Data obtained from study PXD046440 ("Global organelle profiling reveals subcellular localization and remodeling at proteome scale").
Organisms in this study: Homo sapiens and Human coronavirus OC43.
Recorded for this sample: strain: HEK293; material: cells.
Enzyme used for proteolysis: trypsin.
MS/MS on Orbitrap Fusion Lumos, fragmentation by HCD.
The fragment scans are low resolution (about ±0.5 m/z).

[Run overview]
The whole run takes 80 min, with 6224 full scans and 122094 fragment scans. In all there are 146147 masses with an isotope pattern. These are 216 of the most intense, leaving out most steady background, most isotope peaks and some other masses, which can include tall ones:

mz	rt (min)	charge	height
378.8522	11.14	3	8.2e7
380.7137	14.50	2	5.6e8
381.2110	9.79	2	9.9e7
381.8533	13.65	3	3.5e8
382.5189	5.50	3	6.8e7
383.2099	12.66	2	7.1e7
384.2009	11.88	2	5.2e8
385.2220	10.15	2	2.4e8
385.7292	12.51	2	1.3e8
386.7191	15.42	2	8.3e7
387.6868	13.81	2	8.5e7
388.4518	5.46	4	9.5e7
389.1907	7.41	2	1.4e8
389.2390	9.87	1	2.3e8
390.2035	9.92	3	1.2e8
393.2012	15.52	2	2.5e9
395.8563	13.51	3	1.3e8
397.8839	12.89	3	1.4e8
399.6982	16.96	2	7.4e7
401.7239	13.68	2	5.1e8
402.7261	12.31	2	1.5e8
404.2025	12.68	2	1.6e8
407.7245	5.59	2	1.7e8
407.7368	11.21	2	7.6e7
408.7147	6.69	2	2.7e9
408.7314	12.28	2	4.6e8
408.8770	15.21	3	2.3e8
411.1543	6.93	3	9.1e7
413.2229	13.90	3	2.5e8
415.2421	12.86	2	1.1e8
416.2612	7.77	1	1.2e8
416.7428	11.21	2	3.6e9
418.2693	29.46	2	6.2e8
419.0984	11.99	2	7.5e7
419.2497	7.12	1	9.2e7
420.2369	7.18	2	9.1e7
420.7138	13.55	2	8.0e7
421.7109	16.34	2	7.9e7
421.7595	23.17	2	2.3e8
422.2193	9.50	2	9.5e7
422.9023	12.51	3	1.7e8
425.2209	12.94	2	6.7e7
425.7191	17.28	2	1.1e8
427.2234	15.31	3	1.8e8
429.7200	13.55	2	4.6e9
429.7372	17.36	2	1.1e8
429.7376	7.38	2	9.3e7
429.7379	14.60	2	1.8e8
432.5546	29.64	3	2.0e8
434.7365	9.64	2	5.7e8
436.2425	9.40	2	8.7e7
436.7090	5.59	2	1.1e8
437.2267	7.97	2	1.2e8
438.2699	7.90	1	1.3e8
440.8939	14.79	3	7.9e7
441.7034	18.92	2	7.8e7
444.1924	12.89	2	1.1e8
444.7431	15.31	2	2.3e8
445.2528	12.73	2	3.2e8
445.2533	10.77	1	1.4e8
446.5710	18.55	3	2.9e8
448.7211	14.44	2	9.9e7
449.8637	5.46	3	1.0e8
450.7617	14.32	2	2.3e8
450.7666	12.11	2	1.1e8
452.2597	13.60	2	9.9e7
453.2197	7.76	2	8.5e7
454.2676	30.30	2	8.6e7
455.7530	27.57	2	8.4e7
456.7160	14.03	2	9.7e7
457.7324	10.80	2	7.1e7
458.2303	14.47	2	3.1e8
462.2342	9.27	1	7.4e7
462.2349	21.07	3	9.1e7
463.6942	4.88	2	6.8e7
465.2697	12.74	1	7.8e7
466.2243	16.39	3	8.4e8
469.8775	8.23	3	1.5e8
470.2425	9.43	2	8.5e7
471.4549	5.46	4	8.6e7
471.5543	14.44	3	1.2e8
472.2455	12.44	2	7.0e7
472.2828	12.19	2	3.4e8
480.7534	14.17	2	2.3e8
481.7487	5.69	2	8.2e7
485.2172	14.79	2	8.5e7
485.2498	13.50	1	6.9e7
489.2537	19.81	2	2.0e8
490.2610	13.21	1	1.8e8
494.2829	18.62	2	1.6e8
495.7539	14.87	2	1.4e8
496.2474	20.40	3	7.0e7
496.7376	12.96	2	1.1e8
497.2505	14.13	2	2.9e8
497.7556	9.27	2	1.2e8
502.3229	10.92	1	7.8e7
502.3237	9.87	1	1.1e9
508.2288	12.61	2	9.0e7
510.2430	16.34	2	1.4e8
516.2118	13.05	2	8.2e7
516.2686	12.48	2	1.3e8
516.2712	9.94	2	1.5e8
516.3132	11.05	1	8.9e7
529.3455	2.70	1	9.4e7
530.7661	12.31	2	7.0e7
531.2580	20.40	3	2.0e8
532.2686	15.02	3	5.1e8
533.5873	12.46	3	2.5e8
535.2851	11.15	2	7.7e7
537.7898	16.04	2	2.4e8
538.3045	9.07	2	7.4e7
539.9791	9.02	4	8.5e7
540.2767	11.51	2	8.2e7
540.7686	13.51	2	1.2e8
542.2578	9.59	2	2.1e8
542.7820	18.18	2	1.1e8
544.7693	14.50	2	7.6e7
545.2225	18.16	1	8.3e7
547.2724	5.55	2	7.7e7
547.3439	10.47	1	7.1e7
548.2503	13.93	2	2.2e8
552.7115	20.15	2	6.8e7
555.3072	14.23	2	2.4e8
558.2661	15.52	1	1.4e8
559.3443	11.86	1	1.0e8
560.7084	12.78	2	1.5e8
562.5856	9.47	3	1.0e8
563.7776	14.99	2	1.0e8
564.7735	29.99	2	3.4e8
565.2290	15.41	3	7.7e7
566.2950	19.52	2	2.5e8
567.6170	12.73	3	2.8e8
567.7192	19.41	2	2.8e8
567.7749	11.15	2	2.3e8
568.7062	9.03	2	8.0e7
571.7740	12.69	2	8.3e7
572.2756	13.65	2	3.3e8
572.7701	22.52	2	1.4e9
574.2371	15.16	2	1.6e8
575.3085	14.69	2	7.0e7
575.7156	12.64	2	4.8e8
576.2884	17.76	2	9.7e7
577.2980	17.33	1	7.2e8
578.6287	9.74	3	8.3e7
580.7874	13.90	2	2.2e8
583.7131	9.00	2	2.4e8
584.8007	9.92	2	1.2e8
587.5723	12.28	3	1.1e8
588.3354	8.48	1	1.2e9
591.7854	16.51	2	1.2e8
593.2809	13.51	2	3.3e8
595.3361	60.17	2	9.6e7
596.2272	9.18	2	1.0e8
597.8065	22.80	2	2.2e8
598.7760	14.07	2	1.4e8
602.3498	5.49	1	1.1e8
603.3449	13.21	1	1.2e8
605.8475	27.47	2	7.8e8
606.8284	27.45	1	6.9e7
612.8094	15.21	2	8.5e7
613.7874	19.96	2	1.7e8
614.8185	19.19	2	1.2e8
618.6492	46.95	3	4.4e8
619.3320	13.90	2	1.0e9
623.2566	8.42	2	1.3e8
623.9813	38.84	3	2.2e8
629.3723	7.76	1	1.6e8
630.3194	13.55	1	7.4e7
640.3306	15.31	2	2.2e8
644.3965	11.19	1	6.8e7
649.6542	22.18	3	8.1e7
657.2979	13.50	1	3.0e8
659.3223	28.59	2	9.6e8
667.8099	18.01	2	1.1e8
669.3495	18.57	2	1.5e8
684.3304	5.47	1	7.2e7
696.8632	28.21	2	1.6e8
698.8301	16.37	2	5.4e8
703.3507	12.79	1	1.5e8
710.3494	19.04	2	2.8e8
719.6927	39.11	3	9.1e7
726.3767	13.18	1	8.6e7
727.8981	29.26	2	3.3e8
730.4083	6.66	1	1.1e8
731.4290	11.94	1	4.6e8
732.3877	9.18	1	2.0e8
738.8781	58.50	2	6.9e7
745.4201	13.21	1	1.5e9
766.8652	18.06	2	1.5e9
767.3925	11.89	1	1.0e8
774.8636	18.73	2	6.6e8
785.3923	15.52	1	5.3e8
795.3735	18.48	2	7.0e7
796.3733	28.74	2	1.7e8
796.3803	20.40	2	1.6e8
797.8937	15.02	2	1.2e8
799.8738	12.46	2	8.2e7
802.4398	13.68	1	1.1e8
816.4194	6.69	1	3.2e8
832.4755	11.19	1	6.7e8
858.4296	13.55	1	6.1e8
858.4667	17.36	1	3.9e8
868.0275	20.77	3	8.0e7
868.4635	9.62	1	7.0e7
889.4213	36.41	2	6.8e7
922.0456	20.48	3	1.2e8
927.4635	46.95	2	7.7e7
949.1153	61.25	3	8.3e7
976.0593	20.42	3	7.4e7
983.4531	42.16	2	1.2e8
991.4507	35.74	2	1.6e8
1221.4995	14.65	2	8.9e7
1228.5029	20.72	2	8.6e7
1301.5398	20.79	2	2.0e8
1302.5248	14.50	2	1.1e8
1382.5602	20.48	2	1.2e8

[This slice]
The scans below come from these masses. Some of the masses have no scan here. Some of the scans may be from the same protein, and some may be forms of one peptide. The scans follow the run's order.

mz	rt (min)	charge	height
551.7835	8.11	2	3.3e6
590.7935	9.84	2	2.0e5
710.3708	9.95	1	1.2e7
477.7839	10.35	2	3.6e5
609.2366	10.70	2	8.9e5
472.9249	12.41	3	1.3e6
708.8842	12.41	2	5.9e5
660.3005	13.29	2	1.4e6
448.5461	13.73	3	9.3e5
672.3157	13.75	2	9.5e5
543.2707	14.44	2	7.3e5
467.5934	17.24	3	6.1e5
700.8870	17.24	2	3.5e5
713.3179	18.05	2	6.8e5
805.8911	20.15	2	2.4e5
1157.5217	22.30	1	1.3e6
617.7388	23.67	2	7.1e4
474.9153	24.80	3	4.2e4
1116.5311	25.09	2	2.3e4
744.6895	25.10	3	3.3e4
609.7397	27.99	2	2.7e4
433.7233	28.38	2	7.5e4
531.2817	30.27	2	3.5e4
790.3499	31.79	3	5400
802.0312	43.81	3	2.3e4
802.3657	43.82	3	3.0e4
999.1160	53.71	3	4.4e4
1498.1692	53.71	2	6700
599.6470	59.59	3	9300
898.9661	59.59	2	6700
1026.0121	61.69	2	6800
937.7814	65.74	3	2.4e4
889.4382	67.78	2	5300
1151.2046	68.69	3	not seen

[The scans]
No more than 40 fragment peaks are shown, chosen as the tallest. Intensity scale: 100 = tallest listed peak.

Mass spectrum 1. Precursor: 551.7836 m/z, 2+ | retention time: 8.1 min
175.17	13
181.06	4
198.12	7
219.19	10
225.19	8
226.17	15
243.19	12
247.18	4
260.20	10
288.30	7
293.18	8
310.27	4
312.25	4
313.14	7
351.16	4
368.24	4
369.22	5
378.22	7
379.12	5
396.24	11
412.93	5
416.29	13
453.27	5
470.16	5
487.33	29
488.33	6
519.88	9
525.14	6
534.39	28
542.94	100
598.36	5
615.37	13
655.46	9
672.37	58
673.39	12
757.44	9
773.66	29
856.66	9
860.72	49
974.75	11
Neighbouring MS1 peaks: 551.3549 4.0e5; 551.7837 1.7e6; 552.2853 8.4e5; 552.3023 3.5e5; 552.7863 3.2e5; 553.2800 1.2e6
Fragment assignments: y_1 +R 175.17, y_2 +I 288.30, y_3 +Q 416.29, y_4 +A 487.33, y_5 +Q 615.37, y_6 +G 672.37, y_7 +T 773.66, y_8 +S 860.72, b_2 +QN 243.19, y_6-NH3 655.46, y_7-H2O^2 378.22, b_2-H2O 225.19, b_2-NH3 226.17, b_3-H2O 312.25, b_3-NH3 313.14, b_5-H2O 470.16, p-H2O^2 542.94, y_6 isotope 673.39
Top hit: QNSTGQAQIR
Reliability: 0.99
Source protein: Ras GTPase-activating protein nGAP (RASAL2, Q9UJF2)

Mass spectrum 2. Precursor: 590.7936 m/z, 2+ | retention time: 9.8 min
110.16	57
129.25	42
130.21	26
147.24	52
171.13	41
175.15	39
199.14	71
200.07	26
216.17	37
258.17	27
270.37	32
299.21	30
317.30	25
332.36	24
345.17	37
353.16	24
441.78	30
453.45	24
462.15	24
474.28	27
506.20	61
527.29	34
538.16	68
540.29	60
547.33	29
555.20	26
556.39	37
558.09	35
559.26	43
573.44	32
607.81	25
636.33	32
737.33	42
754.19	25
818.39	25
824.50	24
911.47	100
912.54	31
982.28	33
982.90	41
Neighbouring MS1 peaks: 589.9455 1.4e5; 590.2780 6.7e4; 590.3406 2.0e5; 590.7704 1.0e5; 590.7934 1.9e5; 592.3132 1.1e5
Fragment assignments: y_1 +R 175.15, y_4 +SSI 462.15, y_6 +SS 636.33, y_7 +T 737.33, y_8 +S 824.50, y_9 +S 911.47, y_10 +A 982.28, y_11^2 +P 540.29, b_2 +TP 199.14, b_6-H2O 527.29, a_2 171.13, b_3 or y_2-H2O 270.37, y_9 isotope 912.54
Top hit: TPASSTSSSSIR
Reliability: 0.99
Source protein: Transcriptional protein SWT1 (SWT1, Q5T5J6)

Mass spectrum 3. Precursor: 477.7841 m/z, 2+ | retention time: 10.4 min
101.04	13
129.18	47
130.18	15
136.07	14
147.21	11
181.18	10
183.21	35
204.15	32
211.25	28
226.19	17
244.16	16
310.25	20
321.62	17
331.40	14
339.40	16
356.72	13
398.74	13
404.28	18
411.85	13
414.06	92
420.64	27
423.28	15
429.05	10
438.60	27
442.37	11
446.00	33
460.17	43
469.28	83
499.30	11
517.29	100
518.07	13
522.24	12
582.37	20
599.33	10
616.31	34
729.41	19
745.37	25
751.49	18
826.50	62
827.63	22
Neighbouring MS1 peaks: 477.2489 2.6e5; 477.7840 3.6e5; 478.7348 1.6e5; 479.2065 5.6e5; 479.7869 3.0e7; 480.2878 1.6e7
Fragment assignments: y_1 +K 147.21, y_2 +G 204.15, y_5 +PTD 517.29, y_6 +V 616.31, y_7 +I 729.41, y_8 +P 826.50, y_8^2 414.06, b_2 +KP 226.19, b_3 +I 339.40, b_7 751.49, y_1-H2O 129.18, y_5-H2O 499.30, y_6-NH3 599.33, a_1 101.04, p-H2O^2 469.28, y_8 isotope 827.63
Top hit: KPIVPTDGK
Reliability: 0.99
Source protein: M-phase inducer phosphatase 1 (CDC25A, P30304)

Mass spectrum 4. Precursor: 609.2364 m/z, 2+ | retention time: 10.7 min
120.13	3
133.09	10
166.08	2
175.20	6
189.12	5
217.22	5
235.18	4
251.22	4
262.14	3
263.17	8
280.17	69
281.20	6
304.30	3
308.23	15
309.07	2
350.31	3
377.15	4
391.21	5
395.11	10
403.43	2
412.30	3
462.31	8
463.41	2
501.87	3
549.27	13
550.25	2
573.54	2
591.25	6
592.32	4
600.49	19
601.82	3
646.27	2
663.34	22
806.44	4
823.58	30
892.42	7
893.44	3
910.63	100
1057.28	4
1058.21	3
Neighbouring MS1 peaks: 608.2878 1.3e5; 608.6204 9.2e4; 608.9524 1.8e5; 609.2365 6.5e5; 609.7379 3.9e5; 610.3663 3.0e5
Fragment assignments: y_1 +R 175.20, y_2 +E 304.30, y_3 +S 391.21, y_4 +A 462.31, y_5 +S 549.27, y_6 +N 663.34, y_7 +C[Carbamidomethyl] 823.58, y_7^2 412.30, y_8 +S 910.63, b_2 +C[Carbamidomethyl]F 308.23, b_3 +S 395.11, y_6-NH3 646.27, y_7-NH3 806.44, y_8-H2O 892.42, b_3-H2O 377.15, a_1 133.09, a_2 280.17, p-H2O^2 600.49, imm F 120.13, y_4 isotope 463.41, y_5 isotope 550.25
Top hit: C[Carbamidomethyl]FSC[Carbamidomethyl]NSASER
Reliability: 0.99
Source protein: Ras GTPase-activating protein nGAP (RASAL2, Q9UJF2)

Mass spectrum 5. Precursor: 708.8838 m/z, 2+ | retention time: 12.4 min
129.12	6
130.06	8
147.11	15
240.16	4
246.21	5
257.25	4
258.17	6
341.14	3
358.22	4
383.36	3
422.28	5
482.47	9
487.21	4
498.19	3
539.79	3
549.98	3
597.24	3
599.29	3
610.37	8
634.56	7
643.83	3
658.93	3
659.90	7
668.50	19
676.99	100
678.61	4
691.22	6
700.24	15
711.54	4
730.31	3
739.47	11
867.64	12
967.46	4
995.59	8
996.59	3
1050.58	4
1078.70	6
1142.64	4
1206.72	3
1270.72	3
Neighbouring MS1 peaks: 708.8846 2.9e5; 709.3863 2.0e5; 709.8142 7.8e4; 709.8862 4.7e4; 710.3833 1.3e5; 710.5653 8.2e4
Fragment assignments: y_1 +K 147.11, y_3 +M[Oxidation]Q 422.28, b_3 +RLL 383.36, b_4 +V 482.47, b_5 +Q 610.37, b_6 +E 739.47, b_7 +Q 867.64, b_8 +Q 995.59, b_9 +M[Oxidation] 1142.64, b_10 +Q 1270.72, y_1-NH3 130.06, y_2-H2O 257.25, y_2-NH3 258.17, a_6 711.54, p-H2O^2 700.24, b_8 isotope 996.59
Top hit: RLLVQEQQM[Oxidation]QK
Reliability: 0.99
Source protein: Ras GTPase-activating protein nGAP (RASAL2, Q9UJF2)

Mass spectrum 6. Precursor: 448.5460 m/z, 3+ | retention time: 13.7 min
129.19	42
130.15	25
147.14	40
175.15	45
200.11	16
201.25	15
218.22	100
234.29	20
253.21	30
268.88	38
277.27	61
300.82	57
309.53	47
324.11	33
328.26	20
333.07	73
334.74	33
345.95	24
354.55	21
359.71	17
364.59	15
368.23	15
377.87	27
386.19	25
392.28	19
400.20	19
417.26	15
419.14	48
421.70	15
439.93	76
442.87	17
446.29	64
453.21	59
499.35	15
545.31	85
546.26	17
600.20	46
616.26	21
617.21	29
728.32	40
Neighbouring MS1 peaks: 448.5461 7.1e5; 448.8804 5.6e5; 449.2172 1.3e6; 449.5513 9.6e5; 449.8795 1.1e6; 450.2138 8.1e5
Fragment assignments: y_1 +K 147.14, y_2 +A 218.22, y_3 +D 333.07, y_4 +I 446.29, y_5 +V 545.31, y_6 +A 616.26, b_2 +DH 253.21, b_3 +A 324.11, b_4 +E 453.21, b_5 +M[Oxidation] 600.20, b_5^2 300.82, b_6 +Q 728.32, b_6^2 364.59, b_7^2 +A 400.20, y_1-H2O 129.19, y_2-H2O 200.11, p-H2O^3 442.87
Top hit: DHAEM[Oxidation]QAVIDAK
Reliability: 0.99
Source protein: Ras GTPase-activating protein nGAP (RASAL2, Q9UJF2)

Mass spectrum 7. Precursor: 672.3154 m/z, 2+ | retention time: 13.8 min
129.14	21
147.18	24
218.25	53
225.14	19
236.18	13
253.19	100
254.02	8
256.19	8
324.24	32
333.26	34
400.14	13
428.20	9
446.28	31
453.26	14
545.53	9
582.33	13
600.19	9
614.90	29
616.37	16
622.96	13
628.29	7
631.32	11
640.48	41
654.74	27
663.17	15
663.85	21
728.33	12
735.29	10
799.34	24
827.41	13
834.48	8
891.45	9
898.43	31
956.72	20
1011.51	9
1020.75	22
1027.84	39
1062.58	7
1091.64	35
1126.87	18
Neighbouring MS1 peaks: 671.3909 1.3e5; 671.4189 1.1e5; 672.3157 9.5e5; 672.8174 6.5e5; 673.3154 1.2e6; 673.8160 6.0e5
Same neutral mass as scan 6, in a different charge state and at about the same time. The peaks in common include scan 6's b_5, b_6, y_1, y_2, y_3, y_4, y_5 and y_6.
Fragment assignments: y_1 +K 147.18, y_2 +A 218.25, y_3 +D 333.26, y_4 +I 446.28, y_5 +V 545.53, y_6 +A 616.37, y_8 +M[Oxidation]Q 891.45, y_9 +E 1020.75, y_10 +A 1091.64, y_11^2 +H 614.90, b_2 +DH 253.19, b_3 +A 324.24, b_4 +E 453.26, b_5 +M[Oxidation] 600.19, b_6 +Q 728.33, b_7 +A 799.34, b_8 +V 898.43, b_9 +I 1011.51, y_1-H2O 129.14, b_2-NH3 236.18, b_5-H2O 582.33, a_2 225.14
Top hit: DHAEM[Oxidation]QAVIDAK
Reliability: 0.99
Source protein: Ras GTPase-activating protein nGAP (RASAL2, Q9UJF2)

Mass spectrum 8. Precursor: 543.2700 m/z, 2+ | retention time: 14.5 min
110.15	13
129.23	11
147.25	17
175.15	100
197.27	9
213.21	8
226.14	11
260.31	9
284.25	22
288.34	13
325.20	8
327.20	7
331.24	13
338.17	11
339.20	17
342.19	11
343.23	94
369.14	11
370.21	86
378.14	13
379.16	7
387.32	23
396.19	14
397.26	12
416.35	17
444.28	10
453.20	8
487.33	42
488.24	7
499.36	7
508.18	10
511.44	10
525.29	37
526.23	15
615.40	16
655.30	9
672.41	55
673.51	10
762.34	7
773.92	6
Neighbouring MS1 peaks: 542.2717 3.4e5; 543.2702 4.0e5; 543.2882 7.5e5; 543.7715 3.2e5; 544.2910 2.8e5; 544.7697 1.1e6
Relative to scan 1, this peptide measures about 17.03 Da lighter. Shared peaks include scan 1's y_1, y_2, y_3, y_4, y_5 and y_6. Shifted by that mass: that scan's b_2 to 226.14.
Fragment assignments: y_1 +R 175.15, y_2 +I 288.34, y_3 +Q 416.35, y_4 +A 487.33, y_5 +Q 615.40, y_6 +G 672.41, y_7^2 +T 387.32, b_2 +[Gln->pyro-Glu]-QN 226.14, b_4-H2O 396.19, b_5-H2O 453.20, y_4 isotope 488.24, y_6 isotope 673.51
Top hit: [Gln->pyro-Glu]-QNSTGQAQIR
Reliability: 0.99
Source protein: Ras GTPase-activating protein nGAP (RASAL2, Q9UJF2)

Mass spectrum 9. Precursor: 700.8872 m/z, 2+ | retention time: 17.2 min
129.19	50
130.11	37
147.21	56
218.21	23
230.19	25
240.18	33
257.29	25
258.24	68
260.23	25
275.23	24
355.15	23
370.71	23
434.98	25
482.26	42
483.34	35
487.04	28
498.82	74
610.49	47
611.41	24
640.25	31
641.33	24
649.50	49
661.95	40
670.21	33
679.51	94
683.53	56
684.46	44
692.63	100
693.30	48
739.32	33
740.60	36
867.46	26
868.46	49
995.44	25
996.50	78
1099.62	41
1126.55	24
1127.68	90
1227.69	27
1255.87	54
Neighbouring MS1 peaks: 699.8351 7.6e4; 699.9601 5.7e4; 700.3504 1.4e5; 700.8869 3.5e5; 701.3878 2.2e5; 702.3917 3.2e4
Against scan 5, the neutral mass is about 15.99 Da lighter. Recurring here: that scan's b_4, b_5, b_6, b_7, b_8 and y_1. Moved by the same mass: scan 5's b_9 to 1126.55.
Fragment assignments: y_1 +K 147.21, y_2 +Q 275.23, b_4 482.26, b_5 +Q 610.49, b_6 +E 739.32, b_7 +Q 867.46, b_8 +Q 995.44, b_9 +M 1126.55, y_10-NH3 1227.69, a_1 129.19, a_3 355.15, p-NH3^2 692.63, b_5 isotope 611.41
Top hit: RLLVQEQQMQK
Reliability: 0.99
Source protein: Ras GTPase-activating protein nGAP (RASAL2, Q9UJF2)

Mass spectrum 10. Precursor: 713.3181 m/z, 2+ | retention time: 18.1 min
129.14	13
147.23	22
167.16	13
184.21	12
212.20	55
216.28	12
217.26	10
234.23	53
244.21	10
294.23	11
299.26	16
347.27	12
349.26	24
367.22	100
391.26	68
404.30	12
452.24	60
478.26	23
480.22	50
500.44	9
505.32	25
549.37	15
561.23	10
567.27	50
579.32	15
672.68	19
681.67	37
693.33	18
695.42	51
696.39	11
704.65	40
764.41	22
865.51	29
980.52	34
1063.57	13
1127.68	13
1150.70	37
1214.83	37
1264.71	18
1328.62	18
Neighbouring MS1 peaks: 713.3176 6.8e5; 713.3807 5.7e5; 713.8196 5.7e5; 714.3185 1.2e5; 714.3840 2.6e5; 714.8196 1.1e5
Fragment assignments: y_1 +K 147.23, y_2 +F 294.23, y_3 +P 391.26, y_4 +S 478.26, y_5 +T 579.32, y_6 +N 693.33, y_6^2 347.27, y_7 +A 764.41, y_8 +T 865.51, y_9 +D 980.52, y_10 +M[Oxidation] 1127.68, y_11 +S 1214.83, y_12 +N 1328.62, b_2 +PN 212.20, b_3 +S 299.26, b_5 +M[Oxidation]D 561.23, y_1-H2O 129.14, a_2 184.21, p-H2O^2 704.65
Top hit: PNSM[Oxidation]DTANTSPFK
Reliability: 0.99
Source protein: Ras GTPase-activating protein nGAP (RASAL2, Q9UJF2)

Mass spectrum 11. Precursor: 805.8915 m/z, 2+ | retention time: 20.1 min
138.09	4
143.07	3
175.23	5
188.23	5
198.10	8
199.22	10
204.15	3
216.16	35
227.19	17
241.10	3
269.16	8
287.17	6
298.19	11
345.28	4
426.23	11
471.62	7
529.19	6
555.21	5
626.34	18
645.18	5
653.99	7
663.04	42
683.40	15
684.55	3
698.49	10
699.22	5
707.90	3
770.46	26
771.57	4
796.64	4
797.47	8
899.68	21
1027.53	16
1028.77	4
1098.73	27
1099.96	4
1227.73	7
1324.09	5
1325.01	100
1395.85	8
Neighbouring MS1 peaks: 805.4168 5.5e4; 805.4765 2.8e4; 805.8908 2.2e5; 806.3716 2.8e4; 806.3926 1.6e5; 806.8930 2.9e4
Fragment assignments: y_1 +R 175.23, y_3 +GL 345.28, y_5 +PS 529.19, y_6 +P 626.34, y_7 +G 683.40, y_8 +S 770.46, y_9 +E 899.68, y_10 +Q 1027.53, y_11 +A 1098.73, y_12 +E 1227.73, y_13 +P 1325.01, y_13^2 663.04, y_14 +A 1395.85, y_14^2 698.49, b_2 +NT 216.16, b_3 +A 287.17, y_13-H2O^2 653.99, b_2-H2O 198.10, b_2-NH3 199.22, b_3-H2O 269.16, a_2 188.23, y_7 isotope 684.55, y_8 isotope 771.57
Top hit: NTAPEAQESGPPSGLR
Reliability: 0.99
Source protein: Ankyrin repeat domain-containing protein 34A (ANKRD34A, Q69YU3)

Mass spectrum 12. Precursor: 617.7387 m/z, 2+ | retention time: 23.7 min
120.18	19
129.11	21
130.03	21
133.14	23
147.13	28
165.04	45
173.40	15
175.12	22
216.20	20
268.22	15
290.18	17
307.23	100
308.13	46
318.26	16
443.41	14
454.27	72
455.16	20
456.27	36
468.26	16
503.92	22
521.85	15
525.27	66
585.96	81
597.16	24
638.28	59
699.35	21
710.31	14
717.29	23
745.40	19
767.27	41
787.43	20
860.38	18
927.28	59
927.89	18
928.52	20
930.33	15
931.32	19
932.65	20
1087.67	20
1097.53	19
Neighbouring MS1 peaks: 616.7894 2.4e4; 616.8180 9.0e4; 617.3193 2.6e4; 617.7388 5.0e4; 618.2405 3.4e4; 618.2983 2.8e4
Fragment assignments: y_1 +K 147.13, y_2 +C[Carbamidomethyl] 307.23, y_3 +F 454.27, y_4 +A 525.27, y_5 +L 638.28, y_6 +E 767.27, y_7 +C[Carbamidomethyl] 927.28, y_8 +C[Carbamidomethyl] 1087.67, b_3 +M[Oxidation]C[Carbamidomethyl]C[Carbamidomethyl] 468.26, b_4 +E 597.16, b_5 +L 710.31, y_1-H2O 129.11, b_2-H2O or y_2-NH3 290.18, imm F 120.18, y_3 isotope 455.16
Top hit: M[Oxidation]C[Carbamidomethyl]C[Carbamidomethyl]ELAFC[Carbamidomethyl]K
Reliability: 0.99
Source protein: Ras GTPase-activating protein nGAP (RASAL2, Q9UJF2) (or a close relative)

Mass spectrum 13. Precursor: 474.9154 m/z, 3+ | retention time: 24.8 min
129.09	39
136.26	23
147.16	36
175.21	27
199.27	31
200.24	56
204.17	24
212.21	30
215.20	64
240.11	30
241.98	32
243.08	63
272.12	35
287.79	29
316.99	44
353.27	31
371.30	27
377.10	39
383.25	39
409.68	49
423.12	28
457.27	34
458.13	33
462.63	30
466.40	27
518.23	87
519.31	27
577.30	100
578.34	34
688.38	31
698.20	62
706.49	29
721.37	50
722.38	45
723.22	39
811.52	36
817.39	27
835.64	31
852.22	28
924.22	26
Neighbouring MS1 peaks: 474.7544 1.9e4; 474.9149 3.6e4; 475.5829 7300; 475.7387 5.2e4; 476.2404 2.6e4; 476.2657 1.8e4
Fragment assignments: y_1 +K 147.16, y_3 +EM[Oxidation] 423.12, y_3^2 212.21, y_6 +EQM 811.52, y_7 +I 924.22, y_7^2 462.63, b_6^2 371.30, b_2-NH3 240.11, y_1-H2O or b_2^2 129.09
Top hit: KKEIIEQMEM[Oxidation]K
Reliability: 0.60
Other candidates: KKEIIEQM[Oxidation]EMK, 0.25; EQLQLLEEQHR, 0.05
Source protein: Exocyst complex component 5 (EXOC5, O00471)

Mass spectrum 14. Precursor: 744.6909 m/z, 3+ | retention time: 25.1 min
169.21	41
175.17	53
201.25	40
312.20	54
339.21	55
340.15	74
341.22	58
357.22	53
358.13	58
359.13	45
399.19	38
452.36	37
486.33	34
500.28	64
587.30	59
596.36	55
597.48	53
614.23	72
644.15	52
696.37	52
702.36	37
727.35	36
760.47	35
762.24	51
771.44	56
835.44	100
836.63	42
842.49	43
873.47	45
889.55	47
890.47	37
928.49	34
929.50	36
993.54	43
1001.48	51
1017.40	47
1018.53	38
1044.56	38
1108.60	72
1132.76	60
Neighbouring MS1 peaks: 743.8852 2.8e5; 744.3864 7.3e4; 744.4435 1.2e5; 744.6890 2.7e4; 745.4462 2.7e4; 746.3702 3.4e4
Fragment assignments: y_1 +R 175.17, y_4 +PVE 500.28, y_5 +S 587.30, y_7 +TM[Oxidation] 835.44, y_9 +SA 993.54, y_10 +D 1108.60, y_13^2 +SPV 696.37, y_14^2 +Q 760.47, b_3 +QQT 358.13, b_4 +Q 486.33, b_5 +Q 614.23, b_8 +VQS 928.49, b_3-H2O 340.15, y_7 isotope 836.63
Top hit: QQTQQVQSPVDSATM[Oxidation]SPVER
Reliability: 0.99
Source protein: Ras GTPase-activating protein nGAP (RASAL2, Q9UJF2)

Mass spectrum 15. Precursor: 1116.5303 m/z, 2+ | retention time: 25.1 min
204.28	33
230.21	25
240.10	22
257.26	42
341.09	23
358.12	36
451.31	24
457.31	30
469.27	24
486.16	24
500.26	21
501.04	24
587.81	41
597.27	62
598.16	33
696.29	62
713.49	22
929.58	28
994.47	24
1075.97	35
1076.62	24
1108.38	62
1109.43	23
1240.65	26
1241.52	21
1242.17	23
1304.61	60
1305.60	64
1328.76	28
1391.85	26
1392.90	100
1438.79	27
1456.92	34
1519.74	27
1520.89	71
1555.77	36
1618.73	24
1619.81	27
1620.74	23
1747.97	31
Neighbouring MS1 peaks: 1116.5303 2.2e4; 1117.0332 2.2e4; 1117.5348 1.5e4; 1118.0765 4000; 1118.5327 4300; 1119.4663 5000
The same neutral mass as scan 14, at another charge and at about the same time. Shared peaks include that scan's b_3, b_4, y_4 and y_10.
Fragment assignments: y_4 500.26, y_10 1108.38, y_12 +PV 1304.61, y_13 +S 1391.85, y_14 +Q 1519.74, y_15 +V 1618.73, b_2 +QQ 257.26, b_3 +T 358.12, b_4 +Q 486.16, b_6 +QV 713.49, b_2-NH3 240.10, b_3-NH3 341.09, b_4-NH3 469.27, b_5-NH3 597.27, y_13^2 or b_6-NH3 696.29, y_10 isotope 1109.43, y_15 isotope 1619.81
Top hit: QQTQQVQSPVDSATM[Oxidation]SPVER
Reliability: 0.99
Source protein: Ras GTPase-activating protein nGAP (RASAL2, Q9UJF2)

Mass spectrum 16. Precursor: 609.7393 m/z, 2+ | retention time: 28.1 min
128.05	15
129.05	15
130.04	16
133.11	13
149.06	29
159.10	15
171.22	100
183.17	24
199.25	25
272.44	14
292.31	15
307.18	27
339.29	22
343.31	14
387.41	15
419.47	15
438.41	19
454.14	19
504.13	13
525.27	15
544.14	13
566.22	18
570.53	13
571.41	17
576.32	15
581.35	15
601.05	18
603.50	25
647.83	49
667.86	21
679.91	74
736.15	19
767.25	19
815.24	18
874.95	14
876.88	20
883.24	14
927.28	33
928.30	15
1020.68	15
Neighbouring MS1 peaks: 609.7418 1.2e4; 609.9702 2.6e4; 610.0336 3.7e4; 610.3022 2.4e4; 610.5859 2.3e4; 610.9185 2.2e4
Against scan 12, the neutral mass is about 16.00 Da lighter. Shared peaks include that scan's y_2, y_3, y_4, y_6 and y_7.
Fragment assignments: y_2 +C[Carbamidomethyl]K 307.18, y_3 +F 454.14, y_4 +A 525.27, y_6 +EL 767.25, y_7 +C[Carbamidomethyl] 927.28, y_8^2 +C[Carbamidomethyl] 544.14, y_1-H2O 129.05, y_1-NH3 130.04, p-H2O^2 601.05, y_7 isotope 928.30
Top hit: MC[Carbamidomethyl]C[Carbamidomethyl]ELAFC[Carbamidomethyl]K
Reliability: 0.99
Source protein: Ras GTPase-activating protein nGAP (RASAL2, Q9UJF2) (or a close relative)

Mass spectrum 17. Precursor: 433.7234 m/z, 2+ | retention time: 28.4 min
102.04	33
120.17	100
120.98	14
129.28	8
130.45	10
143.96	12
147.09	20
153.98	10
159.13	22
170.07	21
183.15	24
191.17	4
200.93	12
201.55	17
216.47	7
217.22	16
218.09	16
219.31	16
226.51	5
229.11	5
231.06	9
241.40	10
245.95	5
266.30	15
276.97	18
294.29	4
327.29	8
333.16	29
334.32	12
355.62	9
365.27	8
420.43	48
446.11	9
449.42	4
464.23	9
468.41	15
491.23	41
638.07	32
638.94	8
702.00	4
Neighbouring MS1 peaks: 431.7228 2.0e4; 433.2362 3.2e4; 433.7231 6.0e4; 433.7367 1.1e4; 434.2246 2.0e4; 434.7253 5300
Fragment assignments: y_1 +K 147.09, y_2 +W 333.16, y_4 +AS 491.23, b_2 +EV 229.11, a_1 102.04, imm F 120.17, imm W 159.13
Top hit: EVFASWK
Reliability: 0.95
Source protein: Ras GTPase-activating protein nGAP (RASAL2, Q9UJF2)

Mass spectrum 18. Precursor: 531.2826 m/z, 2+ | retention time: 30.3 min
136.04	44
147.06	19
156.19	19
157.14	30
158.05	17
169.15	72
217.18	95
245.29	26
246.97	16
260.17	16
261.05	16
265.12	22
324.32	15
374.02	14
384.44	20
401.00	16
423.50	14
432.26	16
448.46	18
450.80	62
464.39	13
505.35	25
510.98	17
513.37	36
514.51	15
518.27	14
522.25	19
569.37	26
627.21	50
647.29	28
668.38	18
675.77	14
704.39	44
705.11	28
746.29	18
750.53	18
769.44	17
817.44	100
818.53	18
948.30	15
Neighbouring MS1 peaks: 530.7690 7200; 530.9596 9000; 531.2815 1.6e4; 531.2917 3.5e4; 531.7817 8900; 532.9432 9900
Fragment assignments: y_1 +K 147.06, y_2 +L 260.17, y_4 +EE 518.27, y_5 +E 647.29, y_5^2 324.32, y_6 +V 746.29, y_7 +A 817.44, y_8 +M 948.30, a_2 217.18, p-H2O^2 522.25, y_7 isotope 818.53
Top hit: LMAVEEELK
Reliability: 0.99
Source protein: Ras GTPase-activating protein nGAP (RASAL2, Q9UJF2)

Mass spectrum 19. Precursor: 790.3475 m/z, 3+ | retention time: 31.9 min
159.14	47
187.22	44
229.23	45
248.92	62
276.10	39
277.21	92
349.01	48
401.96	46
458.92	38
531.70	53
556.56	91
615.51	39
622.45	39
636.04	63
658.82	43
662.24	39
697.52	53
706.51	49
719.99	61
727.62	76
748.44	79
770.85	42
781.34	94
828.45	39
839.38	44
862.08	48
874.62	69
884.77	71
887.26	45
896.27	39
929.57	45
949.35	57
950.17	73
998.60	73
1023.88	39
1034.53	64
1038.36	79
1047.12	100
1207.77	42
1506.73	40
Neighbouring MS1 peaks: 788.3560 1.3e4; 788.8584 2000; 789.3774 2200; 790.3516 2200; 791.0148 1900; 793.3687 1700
Fragment assignments: y_6 662.24, y_8 +PD 874.62, y_9 +C[Carbamidomethyl] 1034.53, y_13^2 719.99, y_16^2 +LDT 884.77, y_17^2 +E 949.35, y_18^2 +V 998.60, y_19^2 +P 1047.12, b_2 +M[Oxidation]E 277.21, b_13^2 748.44
Top hit: M[Oxidation]EPVELDTPGHLC[Carbamidomethyl]PDSPESSR
Reliability: 0.90
Source protein: Ankyrin repeat domain-containing protein 34A (ANKRD34A, Q69YU3)

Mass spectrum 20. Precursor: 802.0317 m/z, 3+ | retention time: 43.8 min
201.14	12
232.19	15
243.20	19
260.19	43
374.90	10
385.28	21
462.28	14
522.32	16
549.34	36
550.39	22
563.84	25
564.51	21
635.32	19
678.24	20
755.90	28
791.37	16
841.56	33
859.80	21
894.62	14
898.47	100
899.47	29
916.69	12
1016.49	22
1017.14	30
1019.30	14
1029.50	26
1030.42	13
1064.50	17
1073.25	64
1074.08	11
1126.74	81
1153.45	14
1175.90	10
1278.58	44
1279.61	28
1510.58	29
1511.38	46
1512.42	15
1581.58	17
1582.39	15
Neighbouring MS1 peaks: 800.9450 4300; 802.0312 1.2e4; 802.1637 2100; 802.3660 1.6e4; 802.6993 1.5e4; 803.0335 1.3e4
Fragment assignments: y_4 462.28, y_5 +S 549.34, y_7 +YE 841.56, y_8 +G 898.47, y_9 +M 1029.50, y_10 +P 1126.74, y_10^2 563.84, y_14 1510.58, y_14^2 755.90, y_15 +A 1581.58, y_15^2 791.37, y_16^2 +H 859.80, y_17^2 +L 916.69, y_19^2 +SI 1016.49, y_20^2 +I 1073.25, y_21^2 +C[Carbamidomethyl] 1153.45, b_2 +VC[Carbamidomethyl] 260.19, b_8 894.62, b_12 1278.58, a_2 232.19, y_6 or y_19^3 678.24, y_8 isotope 899.47, y_9 isotope 1030.42, b_12 isotope 1279.61, y_15 isotope 1582.39
Top hit: VC[Carbamidomethyl]ISILHAPGDDPMGYESSAER
Reliability: 0.99
Source protein: Ubiquitin-conjugating enzyme E2 G2 (UBE2G2, P60604)

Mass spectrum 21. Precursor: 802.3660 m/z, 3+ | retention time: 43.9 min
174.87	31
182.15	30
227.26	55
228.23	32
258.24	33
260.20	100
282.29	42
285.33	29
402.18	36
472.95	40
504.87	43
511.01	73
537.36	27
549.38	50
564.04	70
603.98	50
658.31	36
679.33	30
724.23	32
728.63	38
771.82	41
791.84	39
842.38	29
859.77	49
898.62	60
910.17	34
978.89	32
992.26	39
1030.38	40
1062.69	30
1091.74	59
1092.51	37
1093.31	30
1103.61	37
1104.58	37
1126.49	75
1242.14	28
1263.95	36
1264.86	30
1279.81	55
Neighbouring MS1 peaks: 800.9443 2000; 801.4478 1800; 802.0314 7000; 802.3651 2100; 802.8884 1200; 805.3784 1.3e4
Fragment assignments: y_5 549.38, y_8 +GYE 898.62, y_10 +PM 1126.49, y_10^2 564.04, y_16^2 859.77, b_2 +VC[Carbamidomethyl] 260.20
Top hit: VC[Carbamidomethyl]ISILHAPGDDPMGYESSAER via the M+1 peak
Reliability: 0.40
Source protein: Ubiquitin-conjugating enzyme E2 G2 (UBE2G2, P60604), if the peptide is right

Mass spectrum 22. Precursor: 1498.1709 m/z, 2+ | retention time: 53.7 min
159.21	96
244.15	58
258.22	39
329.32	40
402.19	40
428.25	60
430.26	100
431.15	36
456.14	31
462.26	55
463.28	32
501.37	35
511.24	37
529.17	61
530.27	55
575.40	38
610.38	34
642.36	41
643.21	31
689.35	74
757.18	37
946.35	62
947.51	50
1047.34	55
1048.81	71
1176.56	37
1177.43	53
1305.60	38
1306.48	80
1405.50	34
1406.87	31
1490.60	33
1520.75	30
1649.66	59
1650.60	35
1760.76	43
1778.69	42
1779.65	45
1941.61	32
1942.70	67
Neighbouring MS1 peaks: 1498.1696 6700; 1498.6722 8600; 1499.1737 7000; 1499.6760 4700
Fragment assignments: y_4 462.26, y_5 +L 575.40, y_6 +N 689.35, y_8 +EQ 946.35, y_10 +ET 1176.56, y_11 +E 1305.60, y_20^2 1177.43, b_3 +TAA 244.15, b_4 +W 430.26, b_5 +V 529.17, b_6 +L 642.36, b_5-H2O 511.24, a_4 402.19, imm W 159.21, b_4 isotope 431.15
Top hit: TAAWVLNNGQYEEDVEETEQNLDEAK
Reliability: 0.90
Source protein: Ras GTPase-activating protein nGAP (RASAL2, Q9UJF2)

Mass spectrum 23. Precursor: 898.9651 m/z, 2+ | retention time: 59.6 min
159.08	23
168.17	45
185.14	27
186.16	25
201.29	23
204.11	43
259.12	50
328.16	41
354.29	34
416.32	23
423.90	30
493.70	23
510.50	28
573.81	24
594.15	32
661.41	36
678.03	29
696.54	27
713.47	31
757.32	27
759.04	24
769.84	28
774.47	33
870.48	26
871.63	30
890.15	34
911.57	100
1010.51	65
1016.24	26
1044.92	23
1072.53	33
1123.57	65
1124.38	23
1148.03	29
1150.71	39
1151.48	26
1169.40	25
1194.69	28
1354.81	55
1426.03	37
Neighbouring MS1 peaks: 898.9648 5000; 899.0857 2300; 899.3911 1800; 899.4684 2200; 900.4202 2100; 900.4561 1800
Fragment assignments: y_6 661.41, y_7 +I 774.47, y_8 +H 911.57, y_9 +V 1010.51, y_10 +L 1123.57, y_11 +A 1194.69, y_12 +C[Carbamidomethyl] 1354.81, y_12^2 678.03, y_13^2 +A 713.47, y_14^2 +L 769.84, b_2 +EE 259.12, b_3-H2O 354.29, p-H2O^2 890.15, y_10 isotope 1124.38
Top hit: EELAC[Carbamidomethyl]ALVHILQSTGR
Reliability: 0.99
Source protein: Ras GTPase-activating protein nGAP (RASAL2, Q9UJF2)

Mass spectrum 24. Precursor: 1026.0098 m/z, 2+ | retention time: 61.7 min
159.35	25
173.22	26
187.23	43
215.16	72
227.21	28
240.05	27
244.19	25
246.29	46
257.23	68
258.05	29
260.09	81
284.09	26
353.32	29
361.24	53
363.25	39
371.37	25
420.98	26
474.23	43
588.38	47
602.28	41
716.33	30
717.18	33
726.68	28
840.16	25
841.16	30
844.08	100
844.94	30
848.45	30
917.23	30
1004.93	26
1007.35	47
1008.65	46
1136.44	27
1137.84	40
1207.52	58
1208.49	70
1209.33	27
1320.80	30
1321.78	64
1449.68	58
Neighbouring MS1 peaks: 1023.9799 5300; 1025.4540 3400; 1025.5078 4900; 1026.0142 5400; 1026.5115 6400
Fragment assignments: y_2 +VK 246.29, y_3 +D 361.24, y_6 +ELL 716.33, y_8 +YQ 1007.35, y_9 +E 1136.44, y_10 +A 1207.52, y_11 +L 1320.80, b_2 +DV 215.16, b_5 +MQQ 602.28, a_2 187.23, b_4 or y_4 474.23
Top hit: DVMQQQLAEYQELLDVK via the M+1 peak
Reliability: 0.80
Other candidates: DVMQQQ[Deamidated]LAEYQELLDVK, 0.05
Source protein: Lamin-B2 (LMNB2, Q03252)

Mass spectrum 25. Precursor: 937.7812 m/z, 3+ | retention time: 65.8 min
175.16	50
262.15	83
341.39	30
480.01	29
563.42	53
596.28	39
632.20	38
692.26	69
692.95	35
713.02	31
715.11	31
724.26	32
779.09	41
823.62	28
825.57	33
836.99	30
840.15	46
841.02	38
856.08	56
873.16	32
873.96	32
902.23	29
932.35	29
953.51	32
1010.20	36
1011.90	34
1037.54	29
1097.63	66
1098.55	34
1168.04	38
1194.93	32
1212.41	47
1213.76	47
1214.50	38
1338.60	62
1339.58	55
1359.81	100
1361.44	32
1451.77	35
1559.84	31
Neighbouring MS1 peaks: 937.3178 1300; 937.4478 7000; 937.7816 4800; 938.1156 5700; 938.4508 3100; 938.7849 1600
Fragment assignments: y_1 +R 175.16, y_4 +QFL 563.42, y_5 +E 692.26, y_7 +NF 953.51, y_9 +SG 1097.63, y_10 +D 1212.41, y_11 +F 1359.81, b_2 +FN 262.15, b_9 1037.54, b_12 +EDG 1338.60, b_13 +I 1451.77, y_9 isotope 1098.55, b_12 isotope 1339.58
Top hit: FNLDLTHPVEDGIFDSGNFEQFLR via the M+1 peak
Reliability: 0.90
Source protein: Ribosomal protein eL22-like (RPL22L1, Q6P5R6)

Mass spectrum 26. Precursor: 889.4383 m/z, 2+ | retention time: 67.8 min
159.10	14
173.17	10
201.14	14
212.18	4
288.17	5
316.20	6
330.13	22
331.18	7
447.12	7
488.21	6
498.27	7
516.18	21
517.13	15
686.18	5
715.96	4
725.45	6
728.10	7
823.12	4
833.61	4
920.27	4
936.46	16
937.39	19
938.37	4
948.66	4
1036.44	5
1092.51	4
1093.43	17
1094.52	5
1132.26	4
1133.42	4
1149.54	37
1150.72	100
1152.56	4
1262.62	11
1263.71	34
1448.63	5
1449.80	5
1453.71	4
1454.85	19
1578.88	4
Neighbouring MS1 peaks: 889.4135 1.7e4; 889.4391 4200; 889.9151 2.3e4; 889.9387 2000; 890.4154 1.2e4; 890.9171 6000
Fragment assignments: none
Top hit: unidentified

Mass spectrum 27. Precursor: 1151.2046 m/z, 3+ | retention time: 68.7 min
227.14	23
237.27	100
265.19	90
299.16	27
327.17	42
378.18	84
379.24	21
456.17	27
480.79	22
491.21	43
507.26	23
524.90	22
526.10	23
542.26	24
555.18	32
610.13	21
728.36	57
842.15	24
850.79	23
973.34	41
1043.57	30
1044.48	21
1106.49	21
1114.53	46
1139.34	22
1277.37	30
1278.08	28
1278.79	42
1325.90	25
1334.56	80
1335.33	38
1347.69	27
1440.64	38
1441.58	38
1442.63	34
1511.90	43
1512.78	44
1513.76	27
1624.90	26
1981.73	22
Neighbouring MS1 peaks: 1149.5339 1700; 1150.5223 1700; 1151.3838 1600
Fragment assignments: y_4 542.26, y_6 +GE 728.36, y_9 +AML 1043.57, y_10 +A 1114.53, y_12 +YY 1440.64, y_13 +A 1511.90, y_14 +L 1624.90, y_17 +N[Deamidated]QN 1981.73, y_19^2 +VM 1106.49, y_23^2 1334.56, b_2 +TY 265.19, b_3 +L 378.18, b_4 +L 491.21, a_2 237.27, y_11 or y_22-NH3^2 1277.37, b_3 isotope 379.24, y_9 isotope 1044.48, y_12 isotope 1441.58, y_13 isotope 1512.78
Top hit: TYLLFFPNDEVMN[Deamidated]QNLAYYAAMLGEEHTR
Reliability: 0.30
Other candidates: TYLLFFPNDEVMNQ[Deamidated]NLAYYAAMLGEEHTR, 0.25; TYLLFFPNDEVMNQN[Deamidated]LAYYAAMLGEEHTR, 0.25; TYLLFFPN[Deamidated]DEVMNQNLAYYAAMLGEEHTR, 0.05
Source protein: Prolyl 3-hydroxylase 1 (P3H1, Q32P28)

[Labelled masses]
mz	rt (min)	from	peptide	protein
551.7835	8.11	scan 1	QNSTGQAQIR	RASAL2
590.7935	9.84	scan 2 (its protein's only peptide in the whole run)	TPASSTSSSSIR	SWT1 (rests on one peptide)
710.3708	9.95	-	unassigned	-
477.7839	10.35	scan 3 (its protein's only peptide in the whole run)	KPIVPTDGK	CDC25A (rests on one peptide)
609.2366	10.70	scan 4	C[Carbamidomethyl]FSC[Carbamidomethyl]NSASER	RASAL2
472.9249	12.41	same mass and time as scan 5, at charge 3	RLLVQEQQM[Oxidation]QK	RASAL2
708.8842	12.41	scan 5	RLLVQEQQM[Oxidation]QK	RASAL2
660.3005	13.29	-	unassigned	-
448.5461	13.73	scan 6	DHAEM[Oxidation]QAVIDAK	RASAL2
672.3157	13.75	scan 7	DHAEM[Oxidation]QAVIDAK	RASAL2
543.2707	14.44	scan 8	[Gln->pyro-Glu]-QNSTGQAQIR	RASAL2
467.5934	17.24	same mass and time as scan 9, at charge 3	RLLVQEQQMQK	RASAL2
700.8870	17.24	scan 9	RLLVQEQQMQK	RASAL2
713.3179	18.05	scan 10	PNSM[Oxidation]DTANTSPFK	RASAL2
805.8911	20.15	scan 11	NTAPEAQESGPPSGLR	ANKRD34A
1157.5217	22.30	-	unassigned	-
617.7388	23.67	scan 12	M[Oxidation]C[Carbamidomethyl]C[Carbamidomethyl]ELAFC[Carbamidomethyl]K	RASAL2 (or a close relative)
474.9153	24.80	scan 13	KKEIIEQMEM[Oxidation]K (modification uncertain)	EXOC5
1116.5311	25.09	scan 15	QQTQQVQSPVDSATM[Oxidation]SPVER	RASAL2
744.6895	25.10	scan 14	QQTQQVQSPVDSATM[Oxidation]SPVER	RASAL2
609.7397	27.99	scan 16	MC[Carbamidomethyl]C[Carbamidomethyl]ELAFC[Carbamidomethyl]K	RASAL2 (or a close relative)
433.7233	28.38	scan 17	EVFASWK	RASAL2
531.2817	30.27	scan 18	LMAVEEELK	RASAL2
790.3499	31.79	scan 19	M[Oxidation]EPVELDTPGHLC[Carbamidomethyl]PDSPESSR	ANKRD34A
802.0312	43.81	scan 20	VC[Carbamidomethyl]ISILHAPGDDPMGYESSAER	UBE2G2
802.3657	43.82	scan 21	VC[Carbamidomethyl]ISILHAPGDDPMGYESSAER via the M+1 peak (only a guess)	UBE2G2, if the peptide is right
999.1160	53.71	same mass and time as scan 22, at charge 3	TAAWVLNNGQYEEDVEETEQNLDEAK	RASAL2
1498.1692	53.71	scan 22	TAAWVLNNGQYEEDVEETEQNLDEAK	RASAL2
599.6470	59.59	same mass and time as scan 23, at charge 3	EELAC[Carbamidomethyl]ALVHILQSTGR	RASAL2
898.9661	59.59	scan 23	EELAC[Carbamidomethyl]ALVHILQSTGR	RASAL2
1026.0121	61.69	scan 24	DVMQQQLAEYQELLDVK via the M+1 peak (uncertain)	LMNB2
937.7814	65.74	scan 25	FNLDLTHPVEDGIFDSGNFEQFLR via the M+1 peak	RPL22L1
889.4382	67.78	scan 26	unassigned	-
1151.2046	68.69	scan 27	TYLLFFPNDEVMN[Deamidated]QNLAYYAAMLGEEHTR (site uncertain)	P3H1

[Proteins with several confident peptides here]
- Scans 1, 4, 5, 6, 7, 8, 9, 10, 12, 14, 15, 16, 17, 18, 22 and 23: 11 peptides of Ras GTPase-activating protein nGAP (RASAL2, Q9UJF2). These scans cover residues 26-38, 137-146, 329-344, 429-437, 451-457, 862-871, 939-984, 1013-1023, 1057-1065 and 1067-1078 of its 1139 residues. 1 of the peptides could also come from a close relative.
- Scans 11 and 19: 2 peptides of Ankyrin repeat domain-containing protein 34A (ANKRD34A, Q69YU3). These scans cover residues 315-330 and 336-356 of its 496 residues.